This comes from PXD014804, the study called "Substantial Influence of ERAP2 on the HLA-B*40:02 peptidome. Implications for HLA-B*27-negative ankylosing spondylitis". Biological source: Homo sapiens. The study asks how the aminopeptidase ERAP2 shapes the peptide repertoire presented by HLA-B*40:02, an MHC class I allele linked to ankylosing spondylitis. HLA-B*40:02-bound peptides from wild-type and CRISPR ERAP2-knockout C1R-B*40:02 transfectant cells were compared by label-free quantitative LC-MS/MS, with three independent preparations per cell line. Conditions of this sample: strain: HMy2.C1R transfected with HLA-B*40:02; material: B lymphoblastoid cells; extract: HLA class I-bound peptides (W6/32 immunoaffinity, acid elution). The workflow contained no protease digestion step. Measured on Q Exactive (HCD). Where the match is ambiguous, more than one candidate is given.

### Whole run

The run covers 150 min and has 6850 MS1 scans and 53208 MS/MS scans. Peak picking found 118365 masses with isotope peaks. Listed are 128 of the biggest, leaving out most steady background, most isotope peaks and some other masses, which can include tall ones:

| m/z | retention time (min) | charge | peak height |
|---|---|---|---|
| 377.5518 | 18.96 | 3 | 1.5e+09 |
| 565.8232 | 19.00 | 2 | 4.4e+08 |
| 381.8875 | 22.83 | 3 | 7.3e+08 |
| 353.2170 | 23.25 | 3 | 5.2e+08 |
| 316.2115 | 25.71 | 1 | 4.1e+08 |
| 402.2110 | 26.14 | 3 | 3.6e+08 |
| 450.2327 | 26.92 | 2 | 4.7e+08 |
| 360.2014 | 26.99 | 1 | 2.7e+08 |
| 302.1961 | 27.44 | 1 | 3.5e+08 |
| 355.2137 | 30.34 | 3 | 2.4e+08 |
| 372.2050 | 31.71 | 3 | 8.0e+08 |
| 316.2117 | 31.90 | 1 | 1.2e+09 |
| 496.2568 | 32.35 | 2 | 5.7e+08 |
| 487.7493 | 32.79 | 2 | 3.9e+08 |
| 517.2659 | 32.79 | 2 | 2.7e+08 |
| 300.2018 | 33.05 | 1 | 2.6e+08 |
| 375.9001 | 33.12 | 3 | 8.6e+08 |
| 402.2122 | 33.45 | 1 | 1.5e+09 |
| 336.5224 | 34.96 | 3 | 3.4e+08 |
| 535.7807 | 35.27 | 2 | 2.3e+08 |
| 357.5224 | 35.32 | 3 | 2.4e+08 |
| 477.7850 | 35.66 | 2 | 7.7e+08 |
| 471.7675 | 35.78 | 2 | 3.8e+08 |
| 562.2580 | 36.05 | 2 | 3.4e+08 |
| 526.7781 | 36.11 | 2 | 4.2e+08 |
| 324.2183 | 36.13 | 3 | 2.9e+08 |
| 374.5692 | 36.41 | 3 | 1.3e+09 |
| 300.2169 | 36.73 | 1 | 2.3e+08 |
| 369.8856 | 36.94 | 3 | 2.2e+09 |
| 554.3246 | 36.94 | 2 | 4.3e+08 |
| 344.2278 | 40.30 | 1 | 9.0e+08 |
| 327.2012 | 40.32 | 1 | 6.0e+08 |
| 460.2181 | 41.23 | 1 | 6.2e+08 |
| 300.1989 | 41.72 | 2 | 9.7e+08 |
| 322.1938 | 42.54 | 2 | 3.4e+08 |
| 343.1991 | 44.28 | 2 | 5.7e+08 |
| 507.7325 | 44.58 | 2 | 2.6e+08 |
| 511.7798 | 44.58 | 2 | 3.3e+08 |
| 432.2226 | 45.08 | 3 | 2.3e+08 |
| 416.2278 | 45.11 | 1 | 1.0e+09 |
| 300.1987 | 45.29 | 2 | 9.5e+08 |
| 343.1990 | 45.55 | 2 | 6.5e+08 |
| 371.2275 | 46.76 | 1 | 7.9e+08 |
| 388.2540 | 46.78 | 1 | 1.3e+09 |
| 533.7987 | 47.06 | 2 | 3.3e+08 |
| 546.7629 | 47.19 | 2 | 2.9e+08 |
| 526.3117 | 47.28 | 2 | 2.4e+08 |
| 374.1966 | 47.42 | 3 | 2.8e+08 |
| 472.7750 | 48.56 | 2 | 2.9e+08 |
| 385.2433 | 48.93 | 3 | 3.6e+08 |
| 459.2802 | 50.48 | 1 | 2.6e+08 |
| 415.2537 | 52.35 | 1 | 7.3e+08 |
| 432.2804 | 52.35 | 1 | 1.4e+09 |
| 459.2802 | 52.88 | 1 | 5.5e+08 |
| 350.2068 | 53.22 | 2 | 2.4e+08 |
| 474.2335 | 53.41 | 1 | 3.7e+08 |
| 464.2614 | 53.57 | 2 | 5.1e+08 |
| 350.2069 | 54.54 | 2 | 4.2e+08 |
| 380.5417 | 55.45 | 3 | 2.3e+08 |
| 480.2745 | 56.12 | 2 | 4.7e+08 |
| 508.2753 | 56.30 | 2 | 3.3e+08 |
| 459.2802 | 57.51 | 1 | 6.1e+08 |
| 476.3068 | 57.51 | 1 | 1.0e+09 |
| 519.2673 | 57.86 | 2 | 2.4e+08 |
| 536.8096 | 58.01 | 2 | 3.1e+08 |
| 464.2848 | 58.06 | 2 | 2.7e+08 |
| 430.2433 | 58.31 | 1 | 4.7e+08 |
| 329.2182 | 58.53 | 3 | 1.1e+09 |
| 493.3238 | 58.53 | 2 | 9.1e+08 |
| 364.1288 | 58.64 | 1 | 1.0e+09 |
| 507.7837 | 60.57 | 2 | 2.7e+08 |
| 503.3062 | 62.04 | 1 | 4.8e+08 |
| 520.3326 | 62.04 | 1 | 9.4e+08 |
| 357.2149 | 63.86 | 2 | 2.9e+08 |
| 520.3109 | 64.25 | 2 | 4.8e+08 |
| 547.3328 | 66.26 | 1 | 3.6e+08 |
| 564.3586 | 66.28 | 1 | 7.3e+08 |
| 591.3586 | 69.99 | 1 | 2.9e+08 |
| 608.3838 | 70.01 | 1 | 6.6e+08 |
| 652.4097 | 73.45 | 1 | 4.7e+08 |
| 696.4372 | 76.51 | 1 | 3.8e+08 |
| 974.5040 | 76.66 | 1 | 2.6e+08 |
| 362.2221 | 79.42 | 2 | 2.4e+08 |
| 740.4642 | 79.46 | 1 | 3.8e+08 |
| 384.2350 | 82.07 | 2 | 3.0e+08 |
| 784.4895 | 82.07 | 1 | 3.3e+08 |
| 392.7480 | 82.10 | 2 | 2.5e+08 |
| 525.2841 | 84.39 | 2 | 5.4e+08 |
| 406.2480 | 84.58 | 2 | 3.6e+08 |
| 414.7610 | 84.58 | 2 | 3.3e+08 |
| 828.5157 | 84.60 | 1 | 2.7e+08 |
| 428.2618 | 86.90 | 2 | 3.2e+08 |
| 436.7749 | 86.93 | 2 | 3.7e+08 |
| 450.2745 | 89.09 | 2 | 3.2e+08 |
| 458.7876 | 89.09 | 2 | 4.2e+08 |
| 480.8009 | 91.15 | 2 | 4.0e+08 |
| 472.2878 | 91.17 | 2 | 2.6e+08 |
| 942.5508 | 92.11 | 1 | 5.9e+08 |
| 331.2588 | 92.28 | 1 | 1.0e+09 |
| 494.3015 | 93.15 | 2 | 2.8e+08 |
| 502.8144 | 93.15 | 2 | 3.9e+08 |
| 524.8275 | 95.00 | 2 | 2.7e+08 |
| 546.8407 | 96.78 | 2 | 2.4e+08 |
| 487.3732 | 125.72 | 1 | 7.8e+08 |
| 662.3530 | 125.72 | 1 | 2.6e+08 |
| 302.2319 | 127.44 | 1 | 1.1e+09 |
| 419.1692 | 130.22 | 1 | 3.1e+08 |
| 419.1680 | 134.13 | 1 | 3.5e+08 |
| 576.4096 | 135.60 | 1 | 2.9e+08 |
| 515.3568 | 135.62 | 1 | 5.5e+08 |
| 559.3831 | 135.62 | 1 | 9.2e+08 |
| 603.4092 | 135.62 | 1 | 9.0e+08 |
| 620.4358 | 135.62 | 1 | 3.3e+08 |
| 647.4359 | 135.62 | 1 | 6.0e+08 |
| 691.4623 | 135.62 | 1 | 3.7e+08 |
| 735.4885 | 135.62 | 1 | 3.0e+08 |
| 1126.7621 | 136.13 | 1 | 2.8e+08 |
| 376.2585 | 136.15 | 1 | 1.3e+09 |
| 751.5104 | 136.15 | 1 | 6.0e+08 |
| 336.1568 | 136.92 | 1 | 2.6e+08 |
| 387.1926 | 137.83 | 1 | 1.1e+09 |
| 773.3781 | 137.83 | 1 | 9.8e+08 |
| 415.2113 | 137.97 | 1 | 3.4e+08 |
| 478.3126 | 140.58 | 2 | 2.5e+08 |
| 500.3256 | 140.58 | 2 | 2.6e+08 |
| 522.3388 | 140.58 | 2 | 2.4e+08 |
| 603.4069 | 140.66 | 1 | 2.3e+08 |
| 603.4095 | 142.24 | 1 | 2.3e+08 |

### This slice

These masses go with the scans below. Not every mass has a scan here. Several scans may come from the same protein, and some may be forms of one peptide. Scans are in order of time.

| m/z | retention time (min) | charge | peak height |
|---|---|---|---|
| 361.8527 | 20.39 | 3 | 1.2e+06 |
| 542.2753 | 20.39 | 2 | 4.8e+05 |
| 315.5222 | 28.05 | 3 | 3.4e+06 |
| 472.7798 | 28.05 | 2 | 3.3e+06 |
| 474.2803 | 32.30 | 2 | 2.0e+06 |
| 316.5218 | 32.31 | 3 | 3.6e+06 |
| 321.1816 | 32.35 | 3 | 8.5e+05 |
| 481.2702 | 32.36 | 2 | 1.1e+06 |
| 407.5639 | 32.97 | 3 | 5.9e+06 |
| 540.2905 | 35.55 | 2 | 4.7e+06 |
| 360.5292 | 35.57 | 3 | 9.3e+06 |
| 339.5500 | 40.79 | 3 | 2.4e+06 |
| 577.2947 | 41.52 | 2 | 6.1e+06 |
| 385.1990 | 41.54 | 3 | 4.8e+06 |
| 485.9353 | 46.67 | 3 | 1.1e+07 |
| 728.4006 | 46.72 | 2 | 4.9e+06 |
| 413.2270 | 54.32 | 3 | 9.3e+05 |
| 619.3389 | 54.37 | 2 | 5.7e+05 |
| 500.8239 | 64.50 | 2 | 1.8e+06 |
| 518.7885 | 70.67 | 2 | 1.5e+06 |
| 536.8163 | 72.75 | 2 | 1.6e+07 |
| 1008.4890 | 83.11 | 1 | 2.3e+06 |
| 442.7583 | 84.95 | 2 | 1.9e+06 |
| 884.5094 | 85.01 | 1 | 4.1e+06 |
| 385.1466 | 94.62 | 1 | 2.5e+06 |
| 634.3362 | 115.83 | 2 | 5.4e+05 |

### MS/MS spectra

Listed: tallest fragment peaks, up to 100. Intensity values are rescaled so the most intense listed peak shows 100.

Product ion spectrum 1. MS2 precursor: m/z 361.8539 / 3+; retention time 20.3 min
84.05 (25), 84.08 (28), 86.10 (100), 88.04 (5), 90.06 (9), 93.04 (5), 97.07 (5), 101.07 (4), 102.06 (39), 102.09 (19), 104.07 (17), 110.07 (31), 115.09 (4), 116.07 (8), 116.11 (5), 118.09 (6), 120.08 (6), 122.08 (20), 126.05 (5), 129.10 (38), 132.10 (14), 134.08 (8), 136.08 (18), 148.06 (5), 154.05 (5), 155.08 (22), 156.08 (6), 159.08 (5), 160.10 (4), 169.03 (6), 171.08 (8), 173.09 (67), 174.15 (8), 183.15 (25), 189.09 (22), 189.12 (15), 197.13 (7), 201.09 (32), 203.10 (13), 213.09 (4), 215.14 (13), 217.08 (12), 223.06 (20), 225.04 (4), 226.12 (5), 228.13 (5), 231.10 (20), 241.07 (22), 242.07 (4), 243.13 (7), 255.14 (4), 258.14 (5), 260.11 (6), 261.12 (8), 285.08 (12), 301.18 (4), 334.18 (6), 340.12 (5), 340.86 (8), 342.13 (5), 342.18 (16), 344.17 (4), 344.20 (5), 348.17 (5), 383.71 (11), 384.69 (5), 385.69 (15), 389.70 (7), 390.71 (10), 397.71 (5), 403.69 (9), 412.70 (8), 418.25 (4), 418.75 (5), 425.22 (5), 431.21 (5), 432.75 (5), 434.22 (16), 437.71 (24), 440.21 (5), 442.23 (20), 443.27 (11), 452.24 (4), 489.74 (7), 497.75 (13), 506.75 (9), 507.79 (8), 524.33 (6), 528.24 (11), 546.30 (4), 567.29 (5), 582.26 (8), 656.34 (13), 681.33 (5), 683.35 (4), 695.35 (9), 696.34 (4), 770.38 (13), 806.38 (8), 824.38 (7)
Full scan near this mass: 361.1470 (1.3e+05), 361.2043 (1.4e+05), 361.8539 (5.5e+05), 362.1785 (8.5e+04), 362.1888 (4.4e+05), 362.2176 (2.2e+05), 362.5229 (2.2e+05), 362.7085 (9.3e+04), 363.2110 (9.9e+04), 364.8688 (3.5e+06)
Top hit: AEINKSDHVA
Certainty: near certain
Other contenders: none close
Protein: Sacsin (SACS, Q9NZJ4)
Assigned peaks:
| m/z | ion |
|---|---|
| 84.05 | imm. E-H2O |
| 84.08 | imm. K-NH3 |
| 86.10 | imm. L/I |
| 88.04 | imm. D |
| 90.06 | y1 |
| 102.06 | imm. E |
| 110.07 | imm. H |
| 173.09 | a2 |
| 189.12 | y2 |
| 201.09 | b2 |
| 340.12 | SDH internal |
| 385.69 | y7²⁺ |
| 442.23 | y8²⁺ |
| 497.75 | b9²⁺ |
| 506.75 | y9²⁺ |
| 528.24 | y5 |
| 656.34 | y6 |
| 770.38 | y7 |

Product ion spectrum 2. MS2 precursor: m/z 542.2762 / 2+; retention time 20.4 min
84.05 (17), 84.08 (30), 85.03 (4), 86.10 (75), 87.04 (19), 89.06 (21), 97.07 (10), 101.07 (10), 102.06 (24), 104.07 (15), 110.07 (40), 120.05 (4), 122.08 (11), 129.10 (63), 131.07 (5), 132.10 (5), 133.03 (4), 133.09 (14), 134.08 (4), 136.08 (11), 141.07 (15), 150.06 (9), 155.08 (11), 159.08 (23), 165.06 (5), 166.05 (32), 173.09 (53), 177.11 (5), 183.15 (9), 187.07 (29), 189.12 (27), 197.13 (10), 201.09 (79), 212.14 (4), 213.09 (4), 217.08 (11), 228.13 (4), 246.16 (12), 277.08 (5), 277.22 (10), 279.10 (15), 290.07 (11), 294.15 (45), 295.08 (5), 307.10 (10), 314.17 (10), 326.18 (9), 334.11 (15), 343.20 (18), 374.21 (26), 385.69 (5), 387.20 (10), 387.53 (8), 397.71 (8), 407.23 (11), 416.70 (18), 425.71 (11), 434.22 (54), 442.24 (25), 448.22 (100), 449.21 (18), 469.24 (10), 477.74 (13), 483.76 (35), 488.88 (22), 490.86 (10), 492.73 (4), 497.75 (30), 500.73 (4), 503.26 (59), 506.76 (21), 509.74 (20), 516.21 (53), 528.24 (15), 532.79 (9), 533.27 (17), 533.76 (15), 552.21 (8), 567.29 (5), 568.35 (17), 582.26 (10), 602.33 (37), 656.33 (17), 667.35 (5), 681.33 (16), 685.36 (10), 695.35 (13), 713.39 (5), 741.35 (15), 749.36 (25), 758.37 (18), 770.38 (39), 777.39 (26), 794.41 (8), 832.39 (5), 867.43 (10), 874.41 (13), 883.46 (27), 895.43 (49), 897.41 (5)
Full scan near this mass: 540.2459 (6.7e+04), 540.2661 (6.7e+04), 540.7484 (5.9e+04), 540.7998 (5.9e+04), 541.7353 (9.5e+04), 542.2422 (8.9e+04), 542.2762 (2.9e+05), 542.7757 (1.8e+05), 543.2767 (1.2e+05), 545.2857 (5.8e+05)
Same neutral mass as scan 1, in a different charge state and at about the same time. The peaks in common include that scan's b9²⁺, y2, y5, y6, y7, y7²⁺, y8²⁺ and y9²⁺.
Top hit: AEINKSDHVA
Certainty: near certain
Other contenders: none close
Protein: Sacsin (SACS, Q9NZJ4)
Assigned peaks:
| m/z | ion |
|---|---|
| 84.05 | imm. E-H2O |
| 84.08 | imm. K-NH3 |
| 86.10 | imm. L/I |
| 102.06 | imm. E |
| 110.07 | imm. H |
| 173.09 | a2 |
| 189.12 | y2 |
| 201.09 | b2 |
| 314.17 | b3 |
| 326.18 | y3 |
| 385.69 | y7²⁺ |
| 442.24 | y8²⁺ |
| 448.22 | b8²⁺ |
| 497.75 | b9²⁺ |
| 506.76 | y9²⁺ |
| 528.24 | y5 |
| 533.27 | p-H2O²⁺ |
| 533.76 | p-NH3²⁺ |
| 656.33 | y6 |
| 758.37 | b7 |
| 770.38 | y7 |
| 867.43 | a8 |
| 883.46 | y8 |
| 895.43 | b8 |

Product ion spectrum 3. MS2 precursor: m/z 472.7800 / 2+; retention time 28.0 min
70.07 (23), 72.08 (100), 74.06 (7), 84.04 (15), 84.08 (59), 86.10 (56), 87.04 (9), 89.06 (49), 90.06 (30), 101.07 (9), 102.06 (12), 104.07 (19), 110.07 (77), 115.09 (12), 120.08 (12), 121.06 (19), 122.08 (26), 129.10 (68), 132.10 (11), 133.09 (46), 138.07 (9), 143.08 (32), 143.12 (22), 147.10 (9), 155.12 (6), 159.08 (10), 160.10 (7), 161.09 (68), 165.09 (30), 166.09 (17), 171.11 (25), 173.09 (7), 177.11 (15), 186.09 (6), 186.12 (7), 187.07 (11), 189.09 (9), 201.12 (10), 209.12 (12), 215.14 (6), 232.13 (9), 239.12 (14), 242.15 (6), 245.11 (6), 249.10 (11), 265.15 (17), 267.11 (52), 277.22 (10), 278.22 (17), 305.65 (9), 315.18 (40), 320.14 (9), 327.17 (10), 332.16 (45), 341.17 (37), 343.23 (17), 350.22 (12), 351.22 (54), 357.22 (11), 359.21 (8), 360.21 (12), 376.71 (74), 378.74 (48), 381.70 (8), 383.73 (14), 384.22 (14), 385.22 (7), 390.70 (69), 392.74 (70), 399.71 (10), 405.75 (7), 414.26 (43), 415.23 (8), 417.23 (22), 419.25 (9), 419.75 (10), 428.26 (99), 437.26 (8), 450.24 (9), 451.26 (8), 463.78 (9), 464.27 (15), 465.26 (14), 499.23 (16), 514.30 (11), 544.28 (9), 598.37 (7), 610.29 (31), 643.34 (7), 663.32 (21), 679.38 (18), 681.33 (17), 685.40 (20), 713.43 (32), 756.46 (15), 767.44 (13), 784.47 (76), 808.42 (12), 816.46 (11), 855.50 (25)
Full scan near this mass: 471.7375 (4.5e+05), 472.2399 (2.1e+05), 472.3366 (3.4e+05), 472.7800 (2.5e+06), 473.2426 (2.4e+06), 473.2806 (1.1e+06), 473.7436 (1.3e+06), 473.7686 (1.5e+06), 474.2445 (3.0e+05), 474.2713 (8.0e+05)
Top hit: KERISVAAA
Certainty: very likely
Other contenders: none close
Protein: Proteasome subunit beta type-5 (PSMB5, P28074)
Assigned peaks:
| m/z | ion |
|---|---|
| 72.08 | imm. V |
| 84.04 | imm. E-H2O |
| 84.08 | imm. K-NH3 |
| 86.10 | imm. L/I |
| 90.06 | y1 |
| 102.06 | imm. E |
| 143.08 | y2-H2O |
| 161.09 | y2 |
| 232.13 | y3 |
| 242.15 | VAA internal |
| 357.22 | b6²⁺ |
| 383.73 | b7-H2O²⁺ |
| 384.22 | b7-NH3²⁺ |
| 392.74 | b7²⁺ |
| 419.25 | b8-H2O²⁺ |
| 419.75 | b8-NH3²⁺ |
| 428.26 | b8²⁺ |
| 463.78 | p-H2O²⁺ |
| 464.27 | p-NH3²⁺ |
| 713.43 | b6 |
| 767.44 | b7-NH3 |
| 784.47 | b7 |
| 816.46 | y8 |
| 855.50 | b8 |
Likely interfering peptide: HEASGKAVF, 2+, precursor 473.24. Ions: y1 166.09, y2 265.15, b2 267.11, b6 610.29, y7 679.38, b7 681.33, y8 808.42

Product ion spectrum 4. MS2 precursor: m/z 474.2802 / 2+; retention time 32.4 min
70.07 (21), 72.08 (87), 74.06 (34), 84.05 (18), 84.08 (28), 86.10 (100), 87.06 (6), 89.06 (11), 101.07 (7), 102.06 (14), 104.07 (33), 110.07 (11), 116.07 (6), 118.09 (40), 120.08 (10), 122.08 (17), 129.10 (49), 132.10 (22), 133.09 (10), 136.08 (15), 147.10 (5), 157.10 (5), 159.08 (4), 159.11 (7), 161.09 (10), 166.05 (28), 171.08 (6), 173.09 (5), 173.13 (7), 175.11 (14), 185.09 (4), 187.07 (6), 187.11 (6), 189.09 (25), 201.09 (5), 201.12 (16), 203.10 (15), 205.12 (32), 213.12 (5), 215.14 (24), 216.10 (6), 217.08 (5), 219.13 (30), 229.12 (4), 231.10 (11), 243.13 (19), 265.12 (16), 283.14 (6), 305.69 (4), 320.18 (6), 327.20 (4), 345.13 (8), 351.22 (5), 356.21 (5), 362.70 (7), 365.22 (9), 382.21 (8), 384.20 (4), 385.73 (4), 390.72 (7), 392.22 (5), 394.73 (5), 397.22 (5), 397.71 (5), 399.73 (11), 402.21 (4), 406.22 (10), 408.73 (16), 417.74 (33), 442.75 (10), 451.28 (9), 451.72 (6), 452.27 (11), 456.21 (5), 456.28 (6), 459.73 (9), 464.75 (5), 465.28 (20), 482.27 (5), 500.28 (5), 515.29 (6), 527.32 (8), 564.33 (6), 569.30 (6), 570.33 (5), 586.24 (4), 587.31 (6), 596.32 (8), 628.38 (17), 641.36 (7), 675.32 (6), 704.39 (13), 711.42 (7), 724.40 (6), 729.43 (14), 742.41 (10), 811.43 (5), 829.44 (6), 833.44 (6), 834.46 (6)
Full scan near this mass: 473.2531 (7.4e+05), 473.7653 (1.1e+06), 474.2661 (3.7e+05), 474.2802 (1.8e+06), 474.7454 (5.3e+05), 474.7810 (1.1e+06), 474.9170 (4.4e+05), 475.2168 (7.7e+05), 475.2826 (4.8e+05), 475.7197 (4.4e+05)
Top hit: TERKITSL
Certainty: very likely
Other contenders: none close
Protein: UV radiation resistance-associated gene protein (UVRAG, Q9P2Y5)
Assigned peaks:
| m/z | ion |
|---|---|
| 74.06 | a1 |
| 84.05 | imm. E-H2O |
| 84.08 | imm. K-NH3 |
| 86.10 | imm. L/I |
| 102.06 | imm. E |
| 132.10 | y1 |
| 201.12 | y2-H2O |
| 203.10 | a2 |
| 219.13 | y2 |
| 231.10 | b2 |
| 305.69 | b5-H2O²⁺ |
| 320.18 | y3 |
| 356.21 | b6-H2O²⁺ |
| 365.22 | b6²⁺ |
| 399.73 | b7-H2O²⁺ |
| 408.73 | b7²⁺ |
| 465.28 | p-H2O²⁺ |
| 515.29 | b4 |
| 628.38 | b5 |
| 711.42 | b6-H2O |
| 729.43 | b6 |
Likely interfering peptide: LEKGVNTSV, 2+, precursor 473.76. Ions: y1 118.09, y2 205.12, b2 243.13, b5 527.32, b6 641.36, y7 704.39, b7 742.41, y8 833.44

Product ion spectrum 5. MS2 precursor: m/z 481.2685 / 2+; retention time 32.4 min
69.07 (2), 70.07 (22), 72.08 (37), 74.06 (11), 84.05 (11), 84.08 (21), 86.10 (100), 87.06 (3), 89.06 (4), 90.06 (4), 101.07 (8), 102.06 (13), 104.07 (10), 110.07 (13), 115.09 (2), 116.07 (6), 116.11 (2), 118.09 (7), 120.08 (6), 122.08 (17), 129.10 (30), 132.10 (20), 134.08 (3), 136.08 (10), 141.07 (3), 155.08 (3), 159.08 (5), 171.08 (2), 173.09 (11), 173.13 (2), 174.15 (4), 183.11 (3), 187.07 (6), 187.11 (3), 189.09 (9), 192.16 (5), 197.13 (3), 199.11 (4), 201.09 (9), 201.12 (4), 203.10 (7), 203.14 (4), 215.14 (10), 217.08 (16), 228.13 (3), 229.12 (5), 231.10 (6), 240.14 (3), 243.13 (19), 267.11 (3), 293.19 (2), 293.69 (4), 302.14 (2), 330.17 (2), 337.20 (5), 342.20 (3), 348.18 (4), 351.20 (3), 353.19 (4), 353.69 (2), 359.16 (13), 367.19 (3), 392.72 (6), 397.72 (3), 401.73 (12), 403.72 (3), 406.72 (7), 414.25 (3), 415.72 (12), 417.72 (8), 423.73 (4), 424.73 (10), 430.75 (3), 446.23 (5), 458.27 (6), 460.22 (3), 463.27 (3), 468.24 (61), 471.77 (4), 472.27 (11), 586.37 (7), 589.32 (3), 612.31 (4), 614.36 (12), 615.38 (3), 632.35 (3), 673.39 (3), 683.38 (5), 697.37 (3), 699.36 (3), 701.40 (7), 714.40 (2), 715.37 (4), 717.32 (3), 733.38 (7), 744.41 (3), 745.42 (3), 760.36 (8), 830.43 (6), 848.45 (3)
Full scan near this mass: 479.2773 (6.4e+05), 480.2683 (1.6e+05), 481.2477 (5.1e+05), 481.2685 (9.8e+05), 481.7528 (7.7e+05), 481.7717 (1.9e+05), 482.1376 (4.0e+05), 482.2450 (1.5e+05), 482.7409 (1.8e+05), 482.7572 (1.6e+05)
Top hit: SELKRSEL
Certainty: very likely
Other contenders: none close
Protein: Adhesion G-protein coupled receptor G2 (ADGRG2, Q8IZP9)
Assigned peaks:
| m/z | ion |
|---|---|
| 84.05 | imm. E-H2O |
| 84.08 | imm. K-NH3 |
| 86.10 | imm. L/I |
| 102.06 | imm. E |
| 132.10 | y1 |
| 189.09 | a2 |
| 217.08 | b2 |
| 243.13 | y2-H2O |
| 330.17 | b3 |
| 342.20 | b6-H2O²⁺ |
| 348.18 | y3 |
| 351.20 | b6²⁺ |
| 406.72 | b7-H2O²⁺ |
| 415.72 | b7²⁺ |
| 458.27 | b4 |
| 472.27 | p-H2O²⁺ |
| 586.37 | a5 |
| 614.36 | b5 |
| 683.38 | b6-H2O |
| 701.40 | b6 |
| 830.43 | b7 |

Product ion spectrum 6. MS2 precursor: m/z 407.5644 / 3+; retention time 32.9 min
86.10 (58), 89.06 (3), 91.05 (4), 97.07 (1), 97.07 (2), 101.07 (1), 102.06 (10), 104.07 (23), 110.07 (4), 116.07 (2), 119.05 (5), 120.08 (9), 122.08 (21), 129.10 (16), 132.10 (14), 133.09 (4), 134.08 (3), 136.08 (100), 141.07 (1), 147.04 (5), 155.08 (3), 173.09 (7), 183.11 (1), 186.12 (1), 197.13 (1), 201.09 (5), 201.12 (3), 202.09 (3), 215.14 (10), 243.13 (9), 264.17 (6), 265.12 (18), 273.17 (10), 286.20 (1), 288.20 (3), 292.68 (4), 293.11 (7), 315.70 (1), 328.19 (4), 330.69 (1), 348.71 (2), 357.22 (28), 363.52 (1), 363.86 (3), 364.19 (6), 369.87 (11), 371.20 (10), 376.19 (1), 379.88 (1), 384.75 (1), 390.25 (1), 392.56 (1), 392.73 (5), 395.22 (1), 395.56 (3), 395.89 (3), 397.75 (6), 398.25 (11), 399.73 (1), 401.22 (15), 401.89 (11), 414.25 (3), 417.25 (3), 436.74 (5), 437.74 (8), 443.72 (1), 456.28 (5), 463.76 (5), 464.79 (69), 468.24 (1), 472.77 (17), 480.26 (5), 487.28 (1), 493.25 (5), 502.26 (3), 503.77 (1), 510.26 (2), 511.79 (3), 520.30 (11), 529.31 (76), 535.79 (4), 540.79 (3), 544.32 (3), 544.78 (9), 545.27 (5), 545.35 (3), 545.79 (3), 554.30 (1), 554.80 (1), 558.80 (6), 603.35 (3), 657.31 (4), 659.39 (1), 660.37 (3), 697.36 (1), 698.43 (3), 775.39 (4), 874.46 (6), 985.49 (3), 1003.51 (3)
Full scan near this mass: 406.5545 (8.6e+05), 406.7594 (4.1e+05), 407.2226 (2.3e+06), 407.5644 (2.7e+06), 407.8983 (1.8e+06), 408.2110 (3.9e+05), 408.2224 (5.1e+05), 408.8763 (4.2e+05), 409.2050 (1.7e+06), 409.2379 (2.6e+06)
Top hit: YELRNKERI
Certainty: near certain
Other contenders: none close
Protein: Proteasome subunit beta type-5 (PSMB5, P28074)
Assigned peaks:
| m/z | ion |
|---|---|
| 86.10 | imm. L/I |
| 102.06 | imm. E |
| 132.10 | y1 |
| 136.08 | imm. Y |
| 215.14 | EL-CO internal |
| 243.13 | EL internal |
| 264.17 | y4-H2O²⁺ |
| 265.12 | a2 |
| 273.17 | y4²⁺ |
| 288.20 | y2 |
| 293.11 | b2 |
| 399.73 | y6-NH3²⁺ |
| 401.89 | p-NH3³⁺ |
| 414.25 | KER internal |
| 417.25 | y3 |
| 456.28 | y7-NH3²⁺ |
| 464.79 | y7²⁺ |
| 520.30 | y8-H2O²⁺ |
| 529.31 | y8²⁺ |
| 545.27 | b4-NH3 |
| 659.39 | y5 |

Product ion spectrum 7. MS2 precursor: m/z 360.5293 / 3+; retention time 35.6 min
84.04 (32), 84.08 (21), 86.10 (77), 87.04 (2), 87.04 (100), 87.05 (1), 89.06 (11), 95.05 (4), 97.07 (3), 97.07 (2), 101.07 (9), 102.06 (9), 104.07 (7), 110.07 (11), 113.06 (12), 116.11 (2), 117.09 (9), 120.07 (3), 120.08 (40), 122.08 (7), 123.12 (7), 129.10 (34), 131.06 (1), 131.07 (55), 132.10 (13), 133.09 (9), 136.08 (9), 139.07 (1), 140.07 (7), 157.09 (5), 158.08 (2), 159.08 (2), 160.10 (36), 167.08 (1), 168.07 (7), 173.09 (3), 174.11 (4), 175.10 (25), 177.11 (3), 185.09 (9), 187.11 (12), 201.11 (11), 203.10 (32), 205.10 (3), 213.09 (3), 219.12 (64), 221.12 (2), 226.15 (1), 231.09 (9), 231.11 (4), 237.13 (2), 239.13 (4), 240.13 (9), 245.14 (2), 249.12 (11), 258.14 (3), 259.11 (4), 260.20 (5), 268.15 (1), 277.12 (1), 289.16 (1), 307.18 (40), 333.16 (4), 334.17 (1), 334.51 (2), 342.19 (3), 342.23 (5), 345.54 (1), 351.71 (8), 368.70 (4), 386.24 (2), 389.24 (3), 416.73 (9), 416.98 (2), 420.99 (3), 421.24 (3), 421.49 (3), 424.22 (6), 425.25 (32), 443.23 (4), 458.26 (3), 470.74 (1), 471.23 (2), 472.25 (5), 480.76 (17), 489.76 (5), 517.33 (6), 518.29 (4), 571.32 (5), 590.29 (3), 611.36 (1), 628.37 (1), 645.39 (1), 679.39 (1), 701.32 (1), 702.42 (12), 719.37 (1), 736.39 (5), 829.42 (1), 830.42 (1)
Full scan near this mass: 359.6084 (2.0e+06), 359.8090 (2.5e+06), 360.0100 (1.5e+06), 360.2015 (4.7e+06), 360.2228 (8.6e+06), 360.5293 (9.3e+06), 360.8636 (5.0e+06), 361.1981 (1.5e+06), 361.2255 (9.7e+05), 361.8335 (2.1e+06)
Top hit: TEFGQKEKL
Certainty: near certain
Other contenders: none close
Protein: Sacsin (SACS, Q9NZJ4)
Assigned peaks:
| m/z | ion |
|---|---|
| 84.04 | imm. E-H2O |
| 84.08 | imm. K-NH3 |
| 86.10 | imm. L/I |
| 101.07 | imm. Q |
| 102.06 | imm. E |
| 120.08 | imm. F |
| 132.10 | y1 |
| 203.10 | a2 |
| 213.09 | b2-H2O |
| 231.09 | b2 |
| 260.20 | y2 |
| 333.16 | FGQ internal |
| 351.71 | y6²⁺ |
| 386.24 | KEK internal |
| 389.24 | y3 |
| 416.73 | y7-NH3²⁺ |
| 425.25 | y7²⁺ |
| 443.23 | GQKE internal |
| 480.76 | y8-H2O²⁺ |
| 489.76 | y8²⁺ |
| 517.33 | y4 |
| 628.37 | y5-NH3 |
| 645.39 | y5 |
| 702.42 | y6 |

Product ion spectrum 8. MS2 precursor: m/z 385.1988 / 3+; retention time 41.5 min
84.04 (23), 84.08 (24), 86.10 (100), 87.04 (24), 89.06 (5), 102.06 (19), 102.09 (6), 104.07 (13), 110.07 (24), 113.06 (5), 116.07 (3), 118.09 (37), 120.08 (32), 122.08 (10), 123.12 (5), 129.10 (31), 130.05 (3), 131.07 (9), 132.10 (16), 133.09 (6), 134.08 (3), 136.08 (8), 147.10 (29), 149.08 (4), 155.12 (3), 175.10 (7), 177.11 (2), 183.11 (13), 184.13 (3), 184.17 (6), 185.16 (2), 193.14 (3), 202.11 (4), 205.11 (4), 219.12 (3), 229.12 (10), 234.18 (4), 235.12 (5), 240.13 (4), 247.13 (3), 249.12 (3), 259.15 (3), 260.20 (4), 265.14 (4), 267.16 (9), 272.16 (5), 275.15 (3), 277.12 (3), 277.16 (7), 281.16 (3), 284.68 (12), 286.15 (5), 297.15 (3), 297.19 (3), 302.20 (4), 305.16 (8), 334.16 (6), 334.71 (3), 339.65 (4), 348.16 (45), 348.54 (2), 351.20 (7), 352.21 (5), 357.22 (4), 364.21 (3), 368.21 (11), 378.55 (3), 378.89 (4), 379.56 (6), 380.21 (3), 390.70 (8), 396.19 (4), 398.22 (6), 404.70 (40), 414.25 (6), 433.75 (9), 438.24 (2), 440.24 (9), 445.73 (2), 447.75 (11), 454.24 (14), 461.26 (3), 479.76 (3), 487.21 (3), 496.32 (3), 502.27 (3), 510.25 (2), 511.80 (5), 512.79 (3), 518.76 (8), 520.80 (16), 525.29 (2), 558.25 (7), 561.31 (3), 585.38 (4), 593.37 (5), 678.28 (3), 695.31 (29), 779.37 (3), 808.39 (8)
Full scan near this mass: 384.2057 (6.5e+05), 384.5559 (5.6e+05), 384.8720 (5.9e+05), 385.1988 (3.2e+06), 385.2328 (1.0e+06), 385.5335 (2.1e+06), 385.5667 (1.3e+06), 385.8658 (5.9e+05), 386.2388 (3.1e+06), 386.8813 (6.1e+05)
Top hit: KENDAHLVEV
Certainty: near certain
Other contenders: none close
Protein: Tropomodulin-3 (TMOD3, Q9NYL9)
Assigned peaks:
| m/z | ion |
|---|---|
| 84.04 | imm. E-H2O |
| 84.08 | imm. K-NH3 |
| 86.10 | imm. L/I |
| 102.06 | imm. E |
| 110.07 | imm. H |
| 118.09 | y1 |
| 229.12 | y2-H2O |
| 240.13 | b2-H2O |
| 247.13 | y2 |
| 339.65 | b6-NH3²⁺ |
| 348.16 | b6²⁺ |
| 396.19 | b7-NH3²⁺ |
| 404.70 | b7²⁺ |
| 454.24 | b8²⁺ |
| 487.21 | b4 |
| 510.25 | b9-NH3²⁺ |
| 518.76 | b9²⁺ |
| 558.25 | b5 |
| 678.28 | b6-NH3 |
| 695.31 | b6 |
| 808.39 | b7 |
Likely interfering peptide: REKFPHVKL, 3+, precursor 385.23. Ions: y1 132.10, y2 260.20, b2 286.15, b3 414.25, y4 496.32, b4 561.31, y5 593.37

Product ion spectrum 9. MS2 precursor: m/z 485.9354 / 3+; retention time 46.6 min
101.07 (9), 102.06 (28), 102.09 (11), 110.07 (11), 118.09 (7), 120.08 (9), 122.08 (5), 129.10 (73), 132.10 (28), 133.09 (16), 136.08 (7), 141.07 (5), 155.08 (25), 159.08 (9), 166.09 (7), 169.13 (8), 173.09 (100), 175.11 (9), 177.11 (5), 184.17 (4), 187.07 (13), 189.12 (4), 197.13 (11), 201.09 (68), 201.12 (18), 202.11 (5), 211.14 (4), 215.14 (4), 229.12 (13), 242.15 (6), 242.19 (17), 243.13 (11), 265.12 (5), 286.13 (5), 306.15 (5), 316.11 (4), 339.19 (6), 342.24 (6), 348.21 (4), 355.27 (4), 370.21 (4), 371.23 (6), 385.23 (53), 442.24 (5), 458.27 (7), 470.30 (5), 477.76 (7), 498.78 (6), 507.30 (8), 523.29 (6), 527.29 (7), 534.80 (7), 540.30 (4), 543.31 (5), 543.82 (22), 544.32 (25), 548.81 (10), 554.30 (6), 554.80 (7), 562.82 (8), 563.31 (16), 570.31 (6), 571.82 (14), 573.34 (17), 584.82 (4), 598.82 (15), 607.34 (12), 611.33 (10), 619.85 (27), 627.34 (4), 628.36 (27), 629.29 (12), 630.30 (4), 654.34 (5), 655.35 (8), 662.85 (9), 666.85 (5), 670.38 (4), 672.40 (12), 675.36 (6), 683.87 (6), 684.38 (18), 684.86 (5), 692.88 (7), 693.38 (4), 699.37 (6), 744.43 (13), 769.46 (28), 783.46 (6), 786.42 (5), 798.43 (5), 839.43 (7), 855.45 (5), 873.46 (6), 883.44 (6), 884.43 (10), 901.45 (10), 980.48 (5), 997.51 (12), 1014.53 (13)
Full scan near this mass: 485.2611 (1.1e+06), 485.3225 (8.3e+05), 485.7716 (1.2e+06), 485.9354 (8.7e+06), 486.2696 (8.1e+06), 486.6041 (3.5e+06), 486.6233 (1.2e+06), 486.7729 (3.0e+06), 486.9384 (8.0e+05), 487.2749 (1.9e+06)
Top hit: AELKIDNQRQQL
Certainty: near certain
Other contenders: none close
Protein: Tropomodulin-3 (TMOD3, Q9NYL9)
Assigned peaks:
| m/z | ion |
|---|---|
| 101.07 | imm. Q |
| 102.06 | imm. E |
| 132.10 | y1 |
| 173.09 | a2 |
| 201.09 | b2 |
| 242.15 | y2-H2O |
| 243.13 | y2-NH3 |
| 355.27 | LKI internal |
| 370.21 | y3-H2O |
| 371.23 | ELK internal |
| 470.30 | LKID internal |
| 527.29 | y4-NH3 |
| 534.80 | b9²⁺ |
| 544.32 | y4 |
| 562.82 | y9-H2O²⁺ |
| 563.31 | y9-NH3²⁺ |
| 571.82 | y9²⁺ |
| 598.82 | b10²⁺ |
| 619.85 | y10-NH3²⁺ |
| 628.36 | y10²⁺ |
| 654.34 | b11-NH3²⁺ |
| 655.35 | y5-NH3 |
| 662.85 | b11²⁺ |
| 670.38 | b6 |
| 683.87 | y11-H2O²⁺ |
| 692.88 | y11²⁺ |
| 786.42 | y6 |
| 883.44 | y7-H2O |
| 884.43 | y7-NH3 |
| 901.45 | y7 |
| 997.51 | y8-NH3 |
| 1014.53 | y8 |

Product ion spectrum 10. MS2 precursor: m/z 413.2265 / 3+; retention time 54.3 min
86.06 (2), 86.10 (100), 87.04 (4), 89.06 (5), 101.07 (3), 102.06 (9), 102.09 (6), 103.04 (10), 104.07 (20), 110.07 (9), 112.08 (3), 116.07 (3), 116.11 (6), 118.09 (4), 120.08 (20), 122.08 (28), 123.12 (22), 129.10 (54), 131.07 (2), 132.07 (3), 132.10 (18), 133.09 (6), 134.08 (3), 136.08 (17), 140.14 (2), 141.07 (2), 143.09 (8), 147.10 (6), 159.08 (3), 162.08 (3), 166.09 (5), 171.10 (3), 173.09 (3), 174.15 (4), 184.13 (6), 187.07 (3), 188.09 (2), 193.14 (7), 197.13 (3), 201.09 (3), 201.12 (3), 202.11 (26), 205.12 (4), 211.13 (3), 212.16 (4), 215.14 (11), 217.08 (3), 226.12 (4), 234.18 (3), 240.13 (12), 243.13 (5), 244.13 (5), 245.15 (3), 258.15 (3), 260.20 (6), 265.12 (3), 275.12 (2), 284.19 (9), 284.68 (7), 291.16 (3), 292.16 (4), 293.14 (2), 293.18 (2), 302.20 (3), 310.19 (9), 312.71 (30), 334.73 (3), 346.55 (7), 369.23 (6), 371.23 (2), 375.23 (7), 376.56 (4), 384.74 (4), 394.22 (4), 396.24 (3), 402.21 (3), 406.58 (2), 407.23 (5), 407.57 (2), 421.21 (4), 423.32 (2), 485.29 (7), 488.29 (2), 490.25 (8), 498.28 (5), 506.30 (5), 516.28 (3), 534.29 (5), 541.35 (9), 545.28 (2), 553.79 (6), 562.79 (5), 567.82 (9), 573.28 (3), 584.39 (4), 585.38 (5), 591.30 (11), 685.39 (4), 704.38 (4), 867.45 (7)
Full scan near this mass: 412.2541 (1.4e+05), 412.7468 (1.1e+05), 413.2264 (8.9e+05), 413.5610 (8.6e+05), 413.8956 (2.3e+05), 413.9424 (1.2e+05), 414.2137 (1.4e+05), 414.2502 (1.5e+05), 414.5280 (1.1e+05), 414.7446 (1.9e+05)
Top hit: LEKYLTDDKL
Certainty: near certain
Other contenders: none close
Protein: Phosphatidylinositol 4,5-bisphosphate 3-kinase catalytic subunit alpha isoform (PIK3CA, P42336)
Assigned peaks:
| m/z | ion |
|---|---|
| 86.10 | imm. L/I |
| 102.06 | imm. E |
| 132.10 | y1 |
| 136.08 | imm. Y |
| 215.14 | a2 |
| 243.13 | b2 |
| 260.20 | y2 |
| 371.23 | b3 |
| 375.23 | y3 |
| 421.21 | EKY internal |
| 490.25 | y4 |
| 498.28 | y8²⁺ |
| 516.28 | b4-H2O |
| 534.29 | b4 |
| 545.28 | b9-NH3²⁺ |
| 553.79 | b9²⁺ |
| 562.79 | y9²⁺ |
| 573.28 | y5-H2O |
| 591.30 | y5 |
| 704.38 | y6 |
| 867.45 | y7 |

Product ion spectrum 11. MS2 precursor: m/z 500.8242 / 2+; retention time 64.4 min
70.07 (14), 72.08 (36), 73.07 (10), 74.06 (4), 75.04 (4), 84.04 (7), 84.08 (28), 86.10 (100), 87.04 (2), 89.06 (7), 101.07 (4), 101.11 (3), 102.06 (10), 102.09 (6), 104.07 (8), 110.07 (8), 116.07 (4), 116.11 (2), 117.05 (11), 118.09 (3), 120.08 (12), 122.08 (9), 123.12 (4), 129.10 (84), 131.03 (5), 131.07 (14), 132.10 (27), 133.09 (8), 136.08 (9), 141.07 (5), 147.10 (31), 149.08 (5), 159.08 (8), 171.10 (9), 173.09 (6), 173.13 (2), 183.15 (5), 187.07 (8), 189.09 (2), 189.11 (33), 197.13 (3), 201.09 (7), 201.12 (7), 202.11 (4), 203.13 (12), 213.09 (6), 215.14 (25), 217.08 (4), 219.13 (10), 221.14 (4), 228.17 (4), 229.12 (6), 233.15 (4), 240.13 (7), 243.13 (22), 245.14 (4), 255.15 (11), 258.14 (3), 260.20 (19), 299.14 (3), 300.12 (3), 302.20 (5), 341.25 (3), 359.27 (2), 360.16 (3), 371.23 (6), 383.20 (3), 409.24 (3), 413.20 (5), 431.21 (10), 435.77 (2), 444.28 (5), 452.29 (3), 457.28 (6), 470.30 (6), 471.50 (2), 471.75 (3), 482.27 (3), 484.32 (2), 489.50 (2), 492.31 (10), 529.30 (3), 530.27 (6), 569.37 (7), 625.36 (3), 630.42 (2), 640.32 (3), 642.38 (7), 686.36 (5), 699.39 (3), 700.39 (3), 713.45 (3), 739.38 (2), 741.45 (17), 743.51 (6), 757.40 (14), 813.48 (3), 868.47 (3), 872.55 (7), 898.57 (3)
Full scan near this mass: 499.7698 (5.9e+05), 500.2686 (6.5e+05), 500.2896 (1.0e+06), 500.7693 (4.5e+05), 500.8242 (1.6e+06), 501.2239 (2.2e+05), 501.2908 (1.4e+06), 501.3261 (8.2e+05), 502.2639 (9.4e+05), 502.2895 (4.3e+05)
Top hit: KELSALVKL
Certainty: near certain
Other contenders: none close
Protein: Protein SGT1 homolog (SUGT1, Q9Y2Z0)
Assigned peaks:
| m/z | ion |
|---|---|
| 72.08 | imm. V |
| 84.04 | imm. E-H2O |
| 84.08 | imm. K-NH3 |
| 86.10 | imm. L/I |
| 101.11 | a1 |
| 102.06 | imm. E |
| 132.10 | y1 |
| 240.13 | b2-H2O |
| 258.14 | b2 |
| 260.20 | y2 |
| 341.25 | y3-H2O |
| 359.27 | y3 |
| 371.23 | b3 |
| 492.31 | p-NH3²⁺ |
| 529.30 | b5 |
| 625.36 | b6-NH3 |
| 630.42 | y6 |
| 642.38 | b6 |
| 713.45 | a7 |
| 741.45 | b7 |
| 743.51 | y7 |
| 872.55 | y8 |

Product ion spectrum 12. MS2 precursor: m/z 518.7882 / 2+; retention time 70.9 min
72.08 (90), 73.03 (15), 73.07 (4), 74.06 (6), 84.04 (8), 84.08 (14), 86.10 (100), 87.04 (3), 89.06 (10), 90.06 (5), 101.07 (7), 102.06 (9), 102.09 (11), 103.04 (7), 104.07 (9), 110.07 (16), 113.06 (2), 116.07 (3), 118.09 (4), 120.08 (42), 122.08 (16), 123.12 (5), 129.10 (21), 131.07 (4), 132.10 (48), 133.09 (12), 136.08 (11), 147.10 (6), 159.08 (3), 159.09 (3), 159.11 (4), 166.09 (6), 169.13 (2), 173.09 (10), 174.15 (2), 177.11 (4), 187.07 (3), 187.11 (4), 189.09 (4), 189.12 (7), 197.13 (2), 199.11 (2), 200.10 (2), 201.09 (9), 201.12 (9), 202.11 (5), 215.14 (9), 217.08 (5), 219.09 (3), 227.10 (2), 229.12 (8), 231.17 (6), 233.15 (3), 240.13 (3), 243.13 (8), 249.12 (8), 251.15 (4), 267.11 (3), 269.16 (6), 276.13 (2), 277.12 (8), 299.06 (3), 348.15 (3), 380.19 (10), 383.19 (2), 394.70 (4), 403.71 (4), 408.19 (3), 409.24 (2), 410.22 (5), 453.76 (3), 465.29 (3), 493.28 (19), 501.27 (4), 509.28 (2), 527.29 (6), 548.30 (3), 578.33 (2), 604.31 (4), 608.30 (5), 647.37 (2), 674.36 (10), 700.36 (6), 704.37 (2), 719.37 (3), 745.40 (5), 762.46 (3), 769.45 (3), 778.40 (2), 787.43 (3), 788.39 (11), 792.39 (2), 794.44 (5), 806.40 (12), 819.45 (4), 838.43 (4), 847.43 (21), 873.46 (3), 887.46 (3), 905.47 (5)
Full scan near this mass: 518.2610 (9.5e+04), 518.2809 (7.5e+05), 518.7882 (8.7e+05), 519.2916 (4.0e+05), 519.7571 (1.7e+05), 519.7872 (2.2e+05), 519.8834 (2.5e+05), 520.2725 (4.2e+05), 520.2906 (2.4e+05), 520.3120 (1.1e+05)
Top hit: LEHLPESVL
Certainty: near certain
Other contenders: none close
Protein: Exocyst complex component 7 (EXOC7, Q9UPT5)
Assigned peaks:
| m/z | ion |
|---|---|
| 72.08 | imm. V |
| 84.04 | imm. E-H2O |
| 86.10 | imm. L/I |
| 102.06 | imm. E |
| 110.07 | imm. H |
| 132.10 | y1 |
| 159.11 | SV-CO internal |
| 187.11 | SV internal |
| 189.09 | ES-CO internal |
| 199.11 | PE-CO internal |
| 215.14 | a2 |
| 217.08 | ES internal |
| 227.10 | PE internal |
| 231.17 | y2 |
| 243.13 | b2 |
| 251.15 | HL internal |
| 267.11 | EH internal |
| 380.19 | b3 |
| 394.70 | b7-H2O²⁺ |
| 403.71 | b7²⁺ |
| 493.28 | b4 |
| 719.37 | b6 |
| 788.39 | b7-H2O |
| 794.44 | y7 |
| 806.40 | b7 |
| 887.46 | b8-H2O |
| 905.47 | b8 |

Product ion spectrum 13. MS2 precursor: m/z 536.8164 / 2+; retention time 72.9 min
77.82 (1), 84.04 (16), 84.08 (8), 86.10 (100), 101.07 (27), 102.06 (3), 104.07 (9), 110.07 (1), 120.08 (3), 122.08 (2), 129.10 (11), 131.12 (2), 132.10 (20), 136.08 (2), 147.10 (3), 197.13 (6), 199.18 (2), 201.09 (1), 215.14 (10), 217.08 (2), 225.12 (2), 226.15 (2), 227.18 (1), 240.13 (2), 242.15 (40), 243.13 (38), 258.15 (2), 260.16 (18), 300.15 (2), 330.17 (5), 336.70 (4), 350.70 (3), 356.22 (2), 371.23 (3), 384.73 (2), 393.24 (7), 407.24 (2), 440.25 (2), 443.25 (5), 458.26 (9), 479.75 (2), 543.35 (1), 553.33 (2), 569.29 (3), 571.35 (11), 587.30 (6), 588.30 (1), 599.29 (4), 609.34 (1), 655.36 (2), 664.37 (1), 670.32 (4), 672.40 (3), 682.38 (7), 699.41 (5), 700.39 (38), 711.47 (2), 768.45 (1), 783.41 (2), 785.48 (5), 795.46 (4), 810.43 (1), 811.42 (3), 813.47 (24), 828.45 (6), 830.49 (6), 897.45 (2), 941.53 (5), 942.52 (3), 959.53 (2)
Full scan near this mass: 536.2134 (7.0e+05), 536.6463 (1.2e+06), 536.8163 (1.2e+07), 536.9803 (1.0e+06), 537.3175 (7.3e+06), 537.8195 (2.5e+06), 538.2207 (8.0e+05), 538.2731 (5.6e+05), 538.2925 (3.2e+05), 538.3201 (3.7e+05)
Top hit: LEKSELIQL
Certainty: near certain
Other contenders: none close
Protein: Exocyst complex component 7 (EXOC7, Q9UPT5)
Assigned peaks:
| m/z | ion |
|---|---|
| 84.04 | imm. E-H2O |
| 84.08 | imm. K-NH3 |
| 86.10 | imm. L/I |
| 101.07 | imm. Q |
| 102.06 | imm. E |
| 132.10 | y1 |
| 199.18 | LI-CO internal |
| 215.14 | a2 |
| 217.08 | SE internal |
| 225.12 | b2-H2O |
| 227.18 | LI internal |
| 240.13 | EK-H2O internal |
| 242.15 | y2-H2O |
| 243.13 | b2 |
| 258.15 | EK internal |
| 260.16 | y2 |
| 330.17 | SEL internal |
| 350.70 | b6²⁺ |
| 356.22 | y3-NH3 |
| 371.23 | b3 |
| 407.24 | b7²⁺ |
| 440.25 | b4-H2O |
| 443.25 | SELI internal |
| 458.26 | b4 |
| 569.29 | b5-H2O |
| 587.30 | b5 |
| 672.40 | a6 |
| 682.38 | b6-H2O |
| 700.39 | b6 |
| 785.48 | a7 |
| 795.46 | b7-H2O |
| 813.47 | b7 |
| 830.49 | y7 |
| 941.53 | b8 |
| 942.52 | y8-NH3 |
| 959.53 | y8 |

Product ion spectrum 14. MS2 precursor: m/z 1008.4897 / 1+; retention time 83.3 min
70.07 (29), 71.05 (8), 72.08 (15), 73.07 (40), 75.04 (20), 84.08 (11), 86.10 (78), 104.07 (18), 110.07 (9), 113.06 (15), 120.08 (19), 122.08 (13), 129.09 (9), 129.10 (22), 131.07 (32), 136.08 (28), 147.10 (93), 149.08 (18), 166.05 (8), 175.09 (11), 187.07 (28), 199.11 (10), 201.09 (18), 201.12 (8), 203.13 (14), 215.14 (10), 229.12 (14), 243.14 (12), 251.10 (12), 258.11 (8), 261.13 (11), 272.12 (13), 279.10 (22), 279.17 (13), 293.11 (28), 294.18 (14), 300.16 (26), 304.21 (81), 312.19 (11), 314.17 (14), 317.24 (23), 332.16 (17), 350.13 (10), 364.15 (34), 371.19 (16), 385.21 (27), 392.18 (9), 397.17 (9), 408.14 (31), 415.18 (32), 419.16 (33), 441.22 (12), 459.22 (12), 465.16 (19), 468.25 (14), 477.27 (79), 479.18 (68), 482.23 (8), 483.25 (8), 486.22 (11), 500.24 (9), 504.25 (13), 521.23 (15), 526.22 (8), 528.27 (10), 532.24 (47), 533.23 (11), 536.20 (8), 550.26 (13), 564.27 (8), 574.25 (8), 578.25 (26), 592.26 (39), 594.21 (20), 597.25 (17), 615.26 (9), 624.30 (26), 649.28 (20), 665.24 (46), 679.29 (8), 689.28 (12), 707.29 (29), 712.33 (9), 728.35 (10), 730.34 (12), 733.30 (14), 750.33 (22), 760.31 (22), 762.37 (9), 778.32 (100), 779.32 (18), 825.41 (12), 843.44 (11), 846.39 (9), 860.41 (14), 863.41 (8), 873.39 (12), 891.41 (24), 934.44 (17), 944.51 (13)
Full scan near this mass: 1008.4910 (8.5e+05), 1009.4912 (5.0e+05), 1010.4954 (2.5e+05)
Top hit: GEIDYEAIV
Certainty: near certain
Other contenders: none close
Protein: 26S proteasome regulatory subunit 10B (PSMC6, P62333)
Assigned peaks:
| m/z | ion |
|---|---|
| 72.08 | imm. V |
| 86.10 | imm. L/I |
| 136.08 | imm. Y |
| 187.07 | b2 |
| 300.16 | b3 |
| 314.17 | EAI internal |
| 364.15 | YEA internal |
| 392.18 | IDY internal |
| 397.17 | b4-H2O |
| 408.14 | DYE internal |
| 415.18 | b4 |
| 479.18 | DYEA internal |
| 521.23 | EIDY internal |
| 578.25 | b5 |
| 679.29 | a6 |
| 689.28 | b6-H2O |
| 707.29 | b6 |
| 750.33 | a7 |
| 760.31 | b7-H2O |
| 778.32 | b7 |
| 863.41 | a8 |
| 873.39 | b8-H2O |
| 891.41 | b8 |

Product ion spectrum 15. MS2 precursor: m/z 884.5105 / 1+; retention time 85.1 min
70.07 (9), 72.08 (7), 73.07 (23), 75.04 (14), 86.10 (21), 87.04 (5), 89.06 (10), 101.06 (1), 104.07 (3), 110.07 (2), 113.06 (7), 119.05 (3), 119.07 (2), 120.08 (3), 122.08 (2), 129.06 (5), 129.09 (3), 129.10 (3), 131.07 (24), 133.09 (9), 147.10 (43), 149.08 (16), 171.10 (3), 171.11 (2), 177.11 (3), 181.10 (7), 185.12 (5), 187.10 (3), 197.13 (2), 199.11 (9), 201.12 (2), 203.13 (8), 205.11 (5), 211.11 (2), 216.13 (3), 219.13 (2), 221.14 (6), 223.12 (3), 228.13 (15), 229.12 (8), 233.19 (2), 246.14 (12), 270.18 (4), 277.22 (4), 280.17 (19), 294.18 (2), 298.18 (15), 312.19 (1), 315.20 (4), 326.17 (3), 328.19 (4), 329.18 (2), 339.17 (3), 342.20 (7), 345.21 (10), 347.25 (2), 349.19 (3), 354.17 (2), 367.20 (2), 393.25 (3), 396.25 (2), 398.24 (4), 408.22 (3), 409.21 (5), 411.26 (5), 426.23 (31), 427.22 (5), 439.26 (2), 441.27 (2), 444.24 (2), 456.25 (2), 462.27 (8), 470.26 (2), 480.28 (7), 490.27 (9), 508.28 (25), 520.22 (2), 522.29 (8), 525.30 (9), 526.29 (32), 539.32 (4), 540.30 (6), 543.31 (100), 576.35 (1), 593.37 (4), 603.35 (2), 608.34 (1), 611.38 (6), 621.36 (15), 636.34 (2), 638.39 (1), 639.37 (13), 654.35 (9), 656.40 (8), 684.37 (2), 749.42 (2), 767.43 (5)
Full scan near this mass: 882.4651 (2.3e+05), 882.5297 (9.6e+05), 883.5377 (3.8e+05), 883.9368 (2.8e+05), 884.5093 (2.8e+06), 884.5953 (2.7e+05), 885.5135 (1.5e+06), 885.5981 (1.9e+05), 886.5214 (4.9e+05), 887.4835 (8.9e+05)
Top hit: LDIPTVQV
Certainty: near certain
Other contenders: none close
Protein: Probable ATP-dependent RNA helicase DDX49 (DDX49, Q9Y6V7)
Assigned peaks:
| m/z | ion |
|---|---|
| 70.07 | imm. P |
| 72.08 | imm. V |
| 86.10 | imm. L/I |
| 201.12 | a2 |
| 228.13 | y2-H2O |
| 229.12 | b2 |
| 246.14 | y2 |
| 280.17 | PTV-H2O internal |
| 294.18 | IPT-H2O internal |
| 298.18 | PTV internal |
| 312.19 | IPT internal |
| 326.17 | DIP internal |
| 329.18 | TVQ internal |
| 342.20 | b3 |
| 345.21 | y3 |
| 411.26 | a4 |
| 426.23 | PTVQ internal |
| 427.22 | DIPT internal |
| 439.26 | b4 |
| 522.29 | b5-H2O |
| 525.30 | y5-H2O |
| 526.29 | y5-NH3 |
| 540.30 | b5 |
| 543.31 | y5 |
| 611.38 | a6 |
| 621.36 | b6-H2O |
| 638.39 | y6-H2O |
| 639.37 | b6 |
| 656.40 | y6 |
| 749.42 | b7-H2O |
| 767.43 | b7 |

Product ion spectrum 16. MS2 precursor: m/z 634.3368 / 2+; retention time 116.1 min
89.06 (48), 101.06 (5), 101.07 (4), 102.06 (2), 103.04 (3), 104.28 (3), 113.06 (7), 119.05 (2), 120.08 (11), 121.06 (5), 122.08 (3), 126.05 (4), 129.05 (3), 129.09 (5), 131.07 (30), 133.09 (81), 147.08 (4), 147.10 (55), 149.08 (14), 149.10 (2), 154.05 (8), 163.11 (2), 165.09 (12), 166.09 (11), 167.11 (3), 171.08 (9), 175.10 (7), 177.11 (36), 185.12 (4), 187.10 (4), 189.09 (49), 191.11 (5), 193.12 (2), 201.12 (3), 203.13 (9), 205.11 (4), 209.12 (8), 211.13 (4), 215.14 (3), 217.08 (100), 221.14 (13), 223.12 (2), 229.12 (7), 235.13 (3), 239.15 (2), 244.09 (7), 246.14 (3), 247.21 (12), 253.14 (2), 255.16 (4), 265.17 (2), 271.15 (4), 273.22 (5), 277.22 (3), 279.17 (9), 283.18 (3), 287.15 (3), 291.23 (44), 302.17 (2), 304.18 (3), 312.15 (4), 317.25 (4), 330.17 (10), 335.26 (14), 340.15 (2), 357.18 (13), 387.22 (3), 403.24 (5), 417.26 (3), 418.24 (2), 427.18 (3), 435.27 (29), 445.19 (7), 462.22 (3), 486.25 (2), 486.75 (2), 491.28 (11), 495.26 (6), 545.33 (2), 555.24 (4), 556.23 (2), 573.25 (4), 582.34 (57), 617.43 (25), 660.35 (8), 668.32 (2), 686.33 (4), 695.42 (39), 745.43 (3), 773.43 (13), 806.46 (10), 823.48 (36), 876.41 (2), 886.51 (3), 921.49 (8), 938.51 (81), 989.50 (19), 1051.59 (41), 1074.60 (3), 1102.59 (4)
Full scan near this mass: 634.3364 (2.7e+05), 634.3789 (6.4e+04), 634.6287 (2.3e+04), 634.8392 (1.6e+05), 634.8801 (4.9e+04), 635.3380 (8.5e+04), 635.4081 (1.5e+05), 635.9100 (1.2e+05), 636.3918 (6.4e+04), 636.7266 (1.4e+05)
Top hit: SEIDQLFRIF
Certainty: near certain
Other contenders: none close
Protein: Cyclin-dependent kinase 2 (CDK2, P24941) (or a close relative)
Assigned peaks:
| m/z | ion |
|---|---|
| 101.07 | imm. Q |
| 102.06 | imm. E |
| 120.08 | imm. F |
| 166.09 | y1 |
| 189.09 | a2 |
| 201.12 | ID-CO internal |
| 217.08 | b2 |
| 229.12 | ID internal |
| 244.09 | DQ internal |
| 279.17 | y2 |
| 302.17 | a3 |
| 304.18 | FR internal |
| 312.15 | b3-H2O |
| 330.17 | b3 |
| 357.18 | IDQ internal |
| 417.26 | y3-H2O |
| 418.24 | y3-NH3 |
| 427.18 | b4-H2O |
| 435.27 | y3 |
| 445.19 | b4 |
| 486.25 | b8-H2O²⁺ |
| 495.26 | b8²⁺ |
| 555.24 | b5-H2O |
| 556.23 | b5-NH3 |
| 573.25 | b5 |
| 582.34 | y4 |
| 668.32 | b6-H2O |
| 686.33 | b6 |
| 695.42 | y5 |
| 806.46 | y6-NH3 |
| 823.48 | y6 |
| 921.49 | y7-NH3 |
| 938.51 | y7 |
| 989.50 | b8 |
| 1051.59 | y8 |
| 1074.60 | a9 |
| 1102.59 | b9 |

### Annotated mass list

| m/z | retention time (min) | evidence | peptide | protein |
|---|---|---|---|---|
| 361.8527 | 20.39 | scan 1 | AEINKSDHVA | SACS |
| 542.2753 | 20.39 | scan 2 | AEINKSDHVA | SACS |
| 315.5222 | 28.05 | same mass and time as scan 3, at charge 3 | KERISVAAA | PSMB5 |
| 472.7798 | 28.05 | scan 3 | KERISVAAA | PSMB5 |
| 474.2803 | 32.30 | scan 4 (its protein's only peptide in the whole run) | TERKITSL | UVRAG (rests on one peptide) |
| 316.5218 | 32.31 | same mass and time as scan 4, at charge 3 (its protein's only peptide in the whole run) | TERKITSL | UVRAG (rests on one peptide) |
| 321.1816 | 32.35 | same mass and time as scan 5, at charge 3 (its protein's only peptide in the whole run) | SELKRSEL | ADGRG2 (rests on one peptide) |
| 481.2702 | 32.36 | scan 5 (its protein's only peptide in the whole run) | SELKRSEL | ADGRG2 (rests on one peptide) |
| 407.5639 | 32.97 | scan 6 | YELRNKERI | PSMB5 |
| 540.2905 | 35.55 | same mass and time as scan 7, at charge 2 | TEFGQKEKL | SACS |
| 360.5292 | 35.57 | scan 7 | TEFGQKEKL | SACS |
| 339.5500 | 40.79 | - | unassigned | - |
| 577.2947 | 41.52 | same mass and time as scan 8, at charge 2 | KENDAHLVEV | TMOD3 |
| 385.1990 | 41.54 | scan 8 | KENDAHLVEV | TMOD3 |
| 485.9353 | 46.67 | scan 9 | AELKIDNQRQQL | TMOD3 |
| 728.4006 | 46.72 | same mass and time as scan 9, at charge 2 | AELKIDNQRQQL | TMOD3 |
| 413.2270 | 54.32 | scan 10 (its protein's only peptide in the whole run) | LEKYLTDDKL | PIK3CA (rests on one peptide) |
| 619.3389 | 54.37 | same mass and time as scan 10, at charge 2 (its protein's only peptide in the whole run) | LEKYLTDDKL | PIK3CA (rests on one peptide) |
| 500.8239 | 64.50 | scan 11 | KELSALVKL | SUGT1 |
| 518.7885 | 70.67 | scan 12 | LEHLPESVL | EXOC7 |
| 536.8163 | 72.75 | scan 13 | LEKSELIQL | EXOC7 |
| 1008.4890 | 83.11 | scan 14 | GEIDYEAIV | PSMC6 |
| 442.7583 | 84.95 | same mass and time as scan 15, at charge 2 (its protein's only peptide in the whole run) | LDIPTVQV | DDX49 (rests on one peptide) |
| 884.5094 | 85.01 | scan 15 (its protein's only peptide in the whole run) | LDIPTVQV | DDX49 (rests on one peptide) |
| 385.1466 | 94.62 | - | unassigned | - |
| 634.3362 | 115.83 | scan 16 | SEIDQLFRIF | CDK2 (or a close relative) |

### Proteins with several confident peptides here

- Scans 1, 2 and 7: 2 peptides of Sacsin (SACS, Q9NZJ4). These scans cover residues 2171-2180 and 2520-2528 of its 4579 residues.
- Scans 3 and 6: 2 peptides of Proteasome subunit beta type-5 (PSMB5, P28074). These scans cover residues 125-138 of its 263 residues.
- Scans 8 and 9: 2 peptides of Tropomodulin-3 (TMOD3, Q9NYL9). These scans cover residues 194-203 and 286-297 of its 352 residues.
- Scans 12 and 13: 2 peptides of Exocyst complex component 7 (EXOC7, Q9UPT5). These scans cover residues 188-196 and 588-596 of its 735 residues.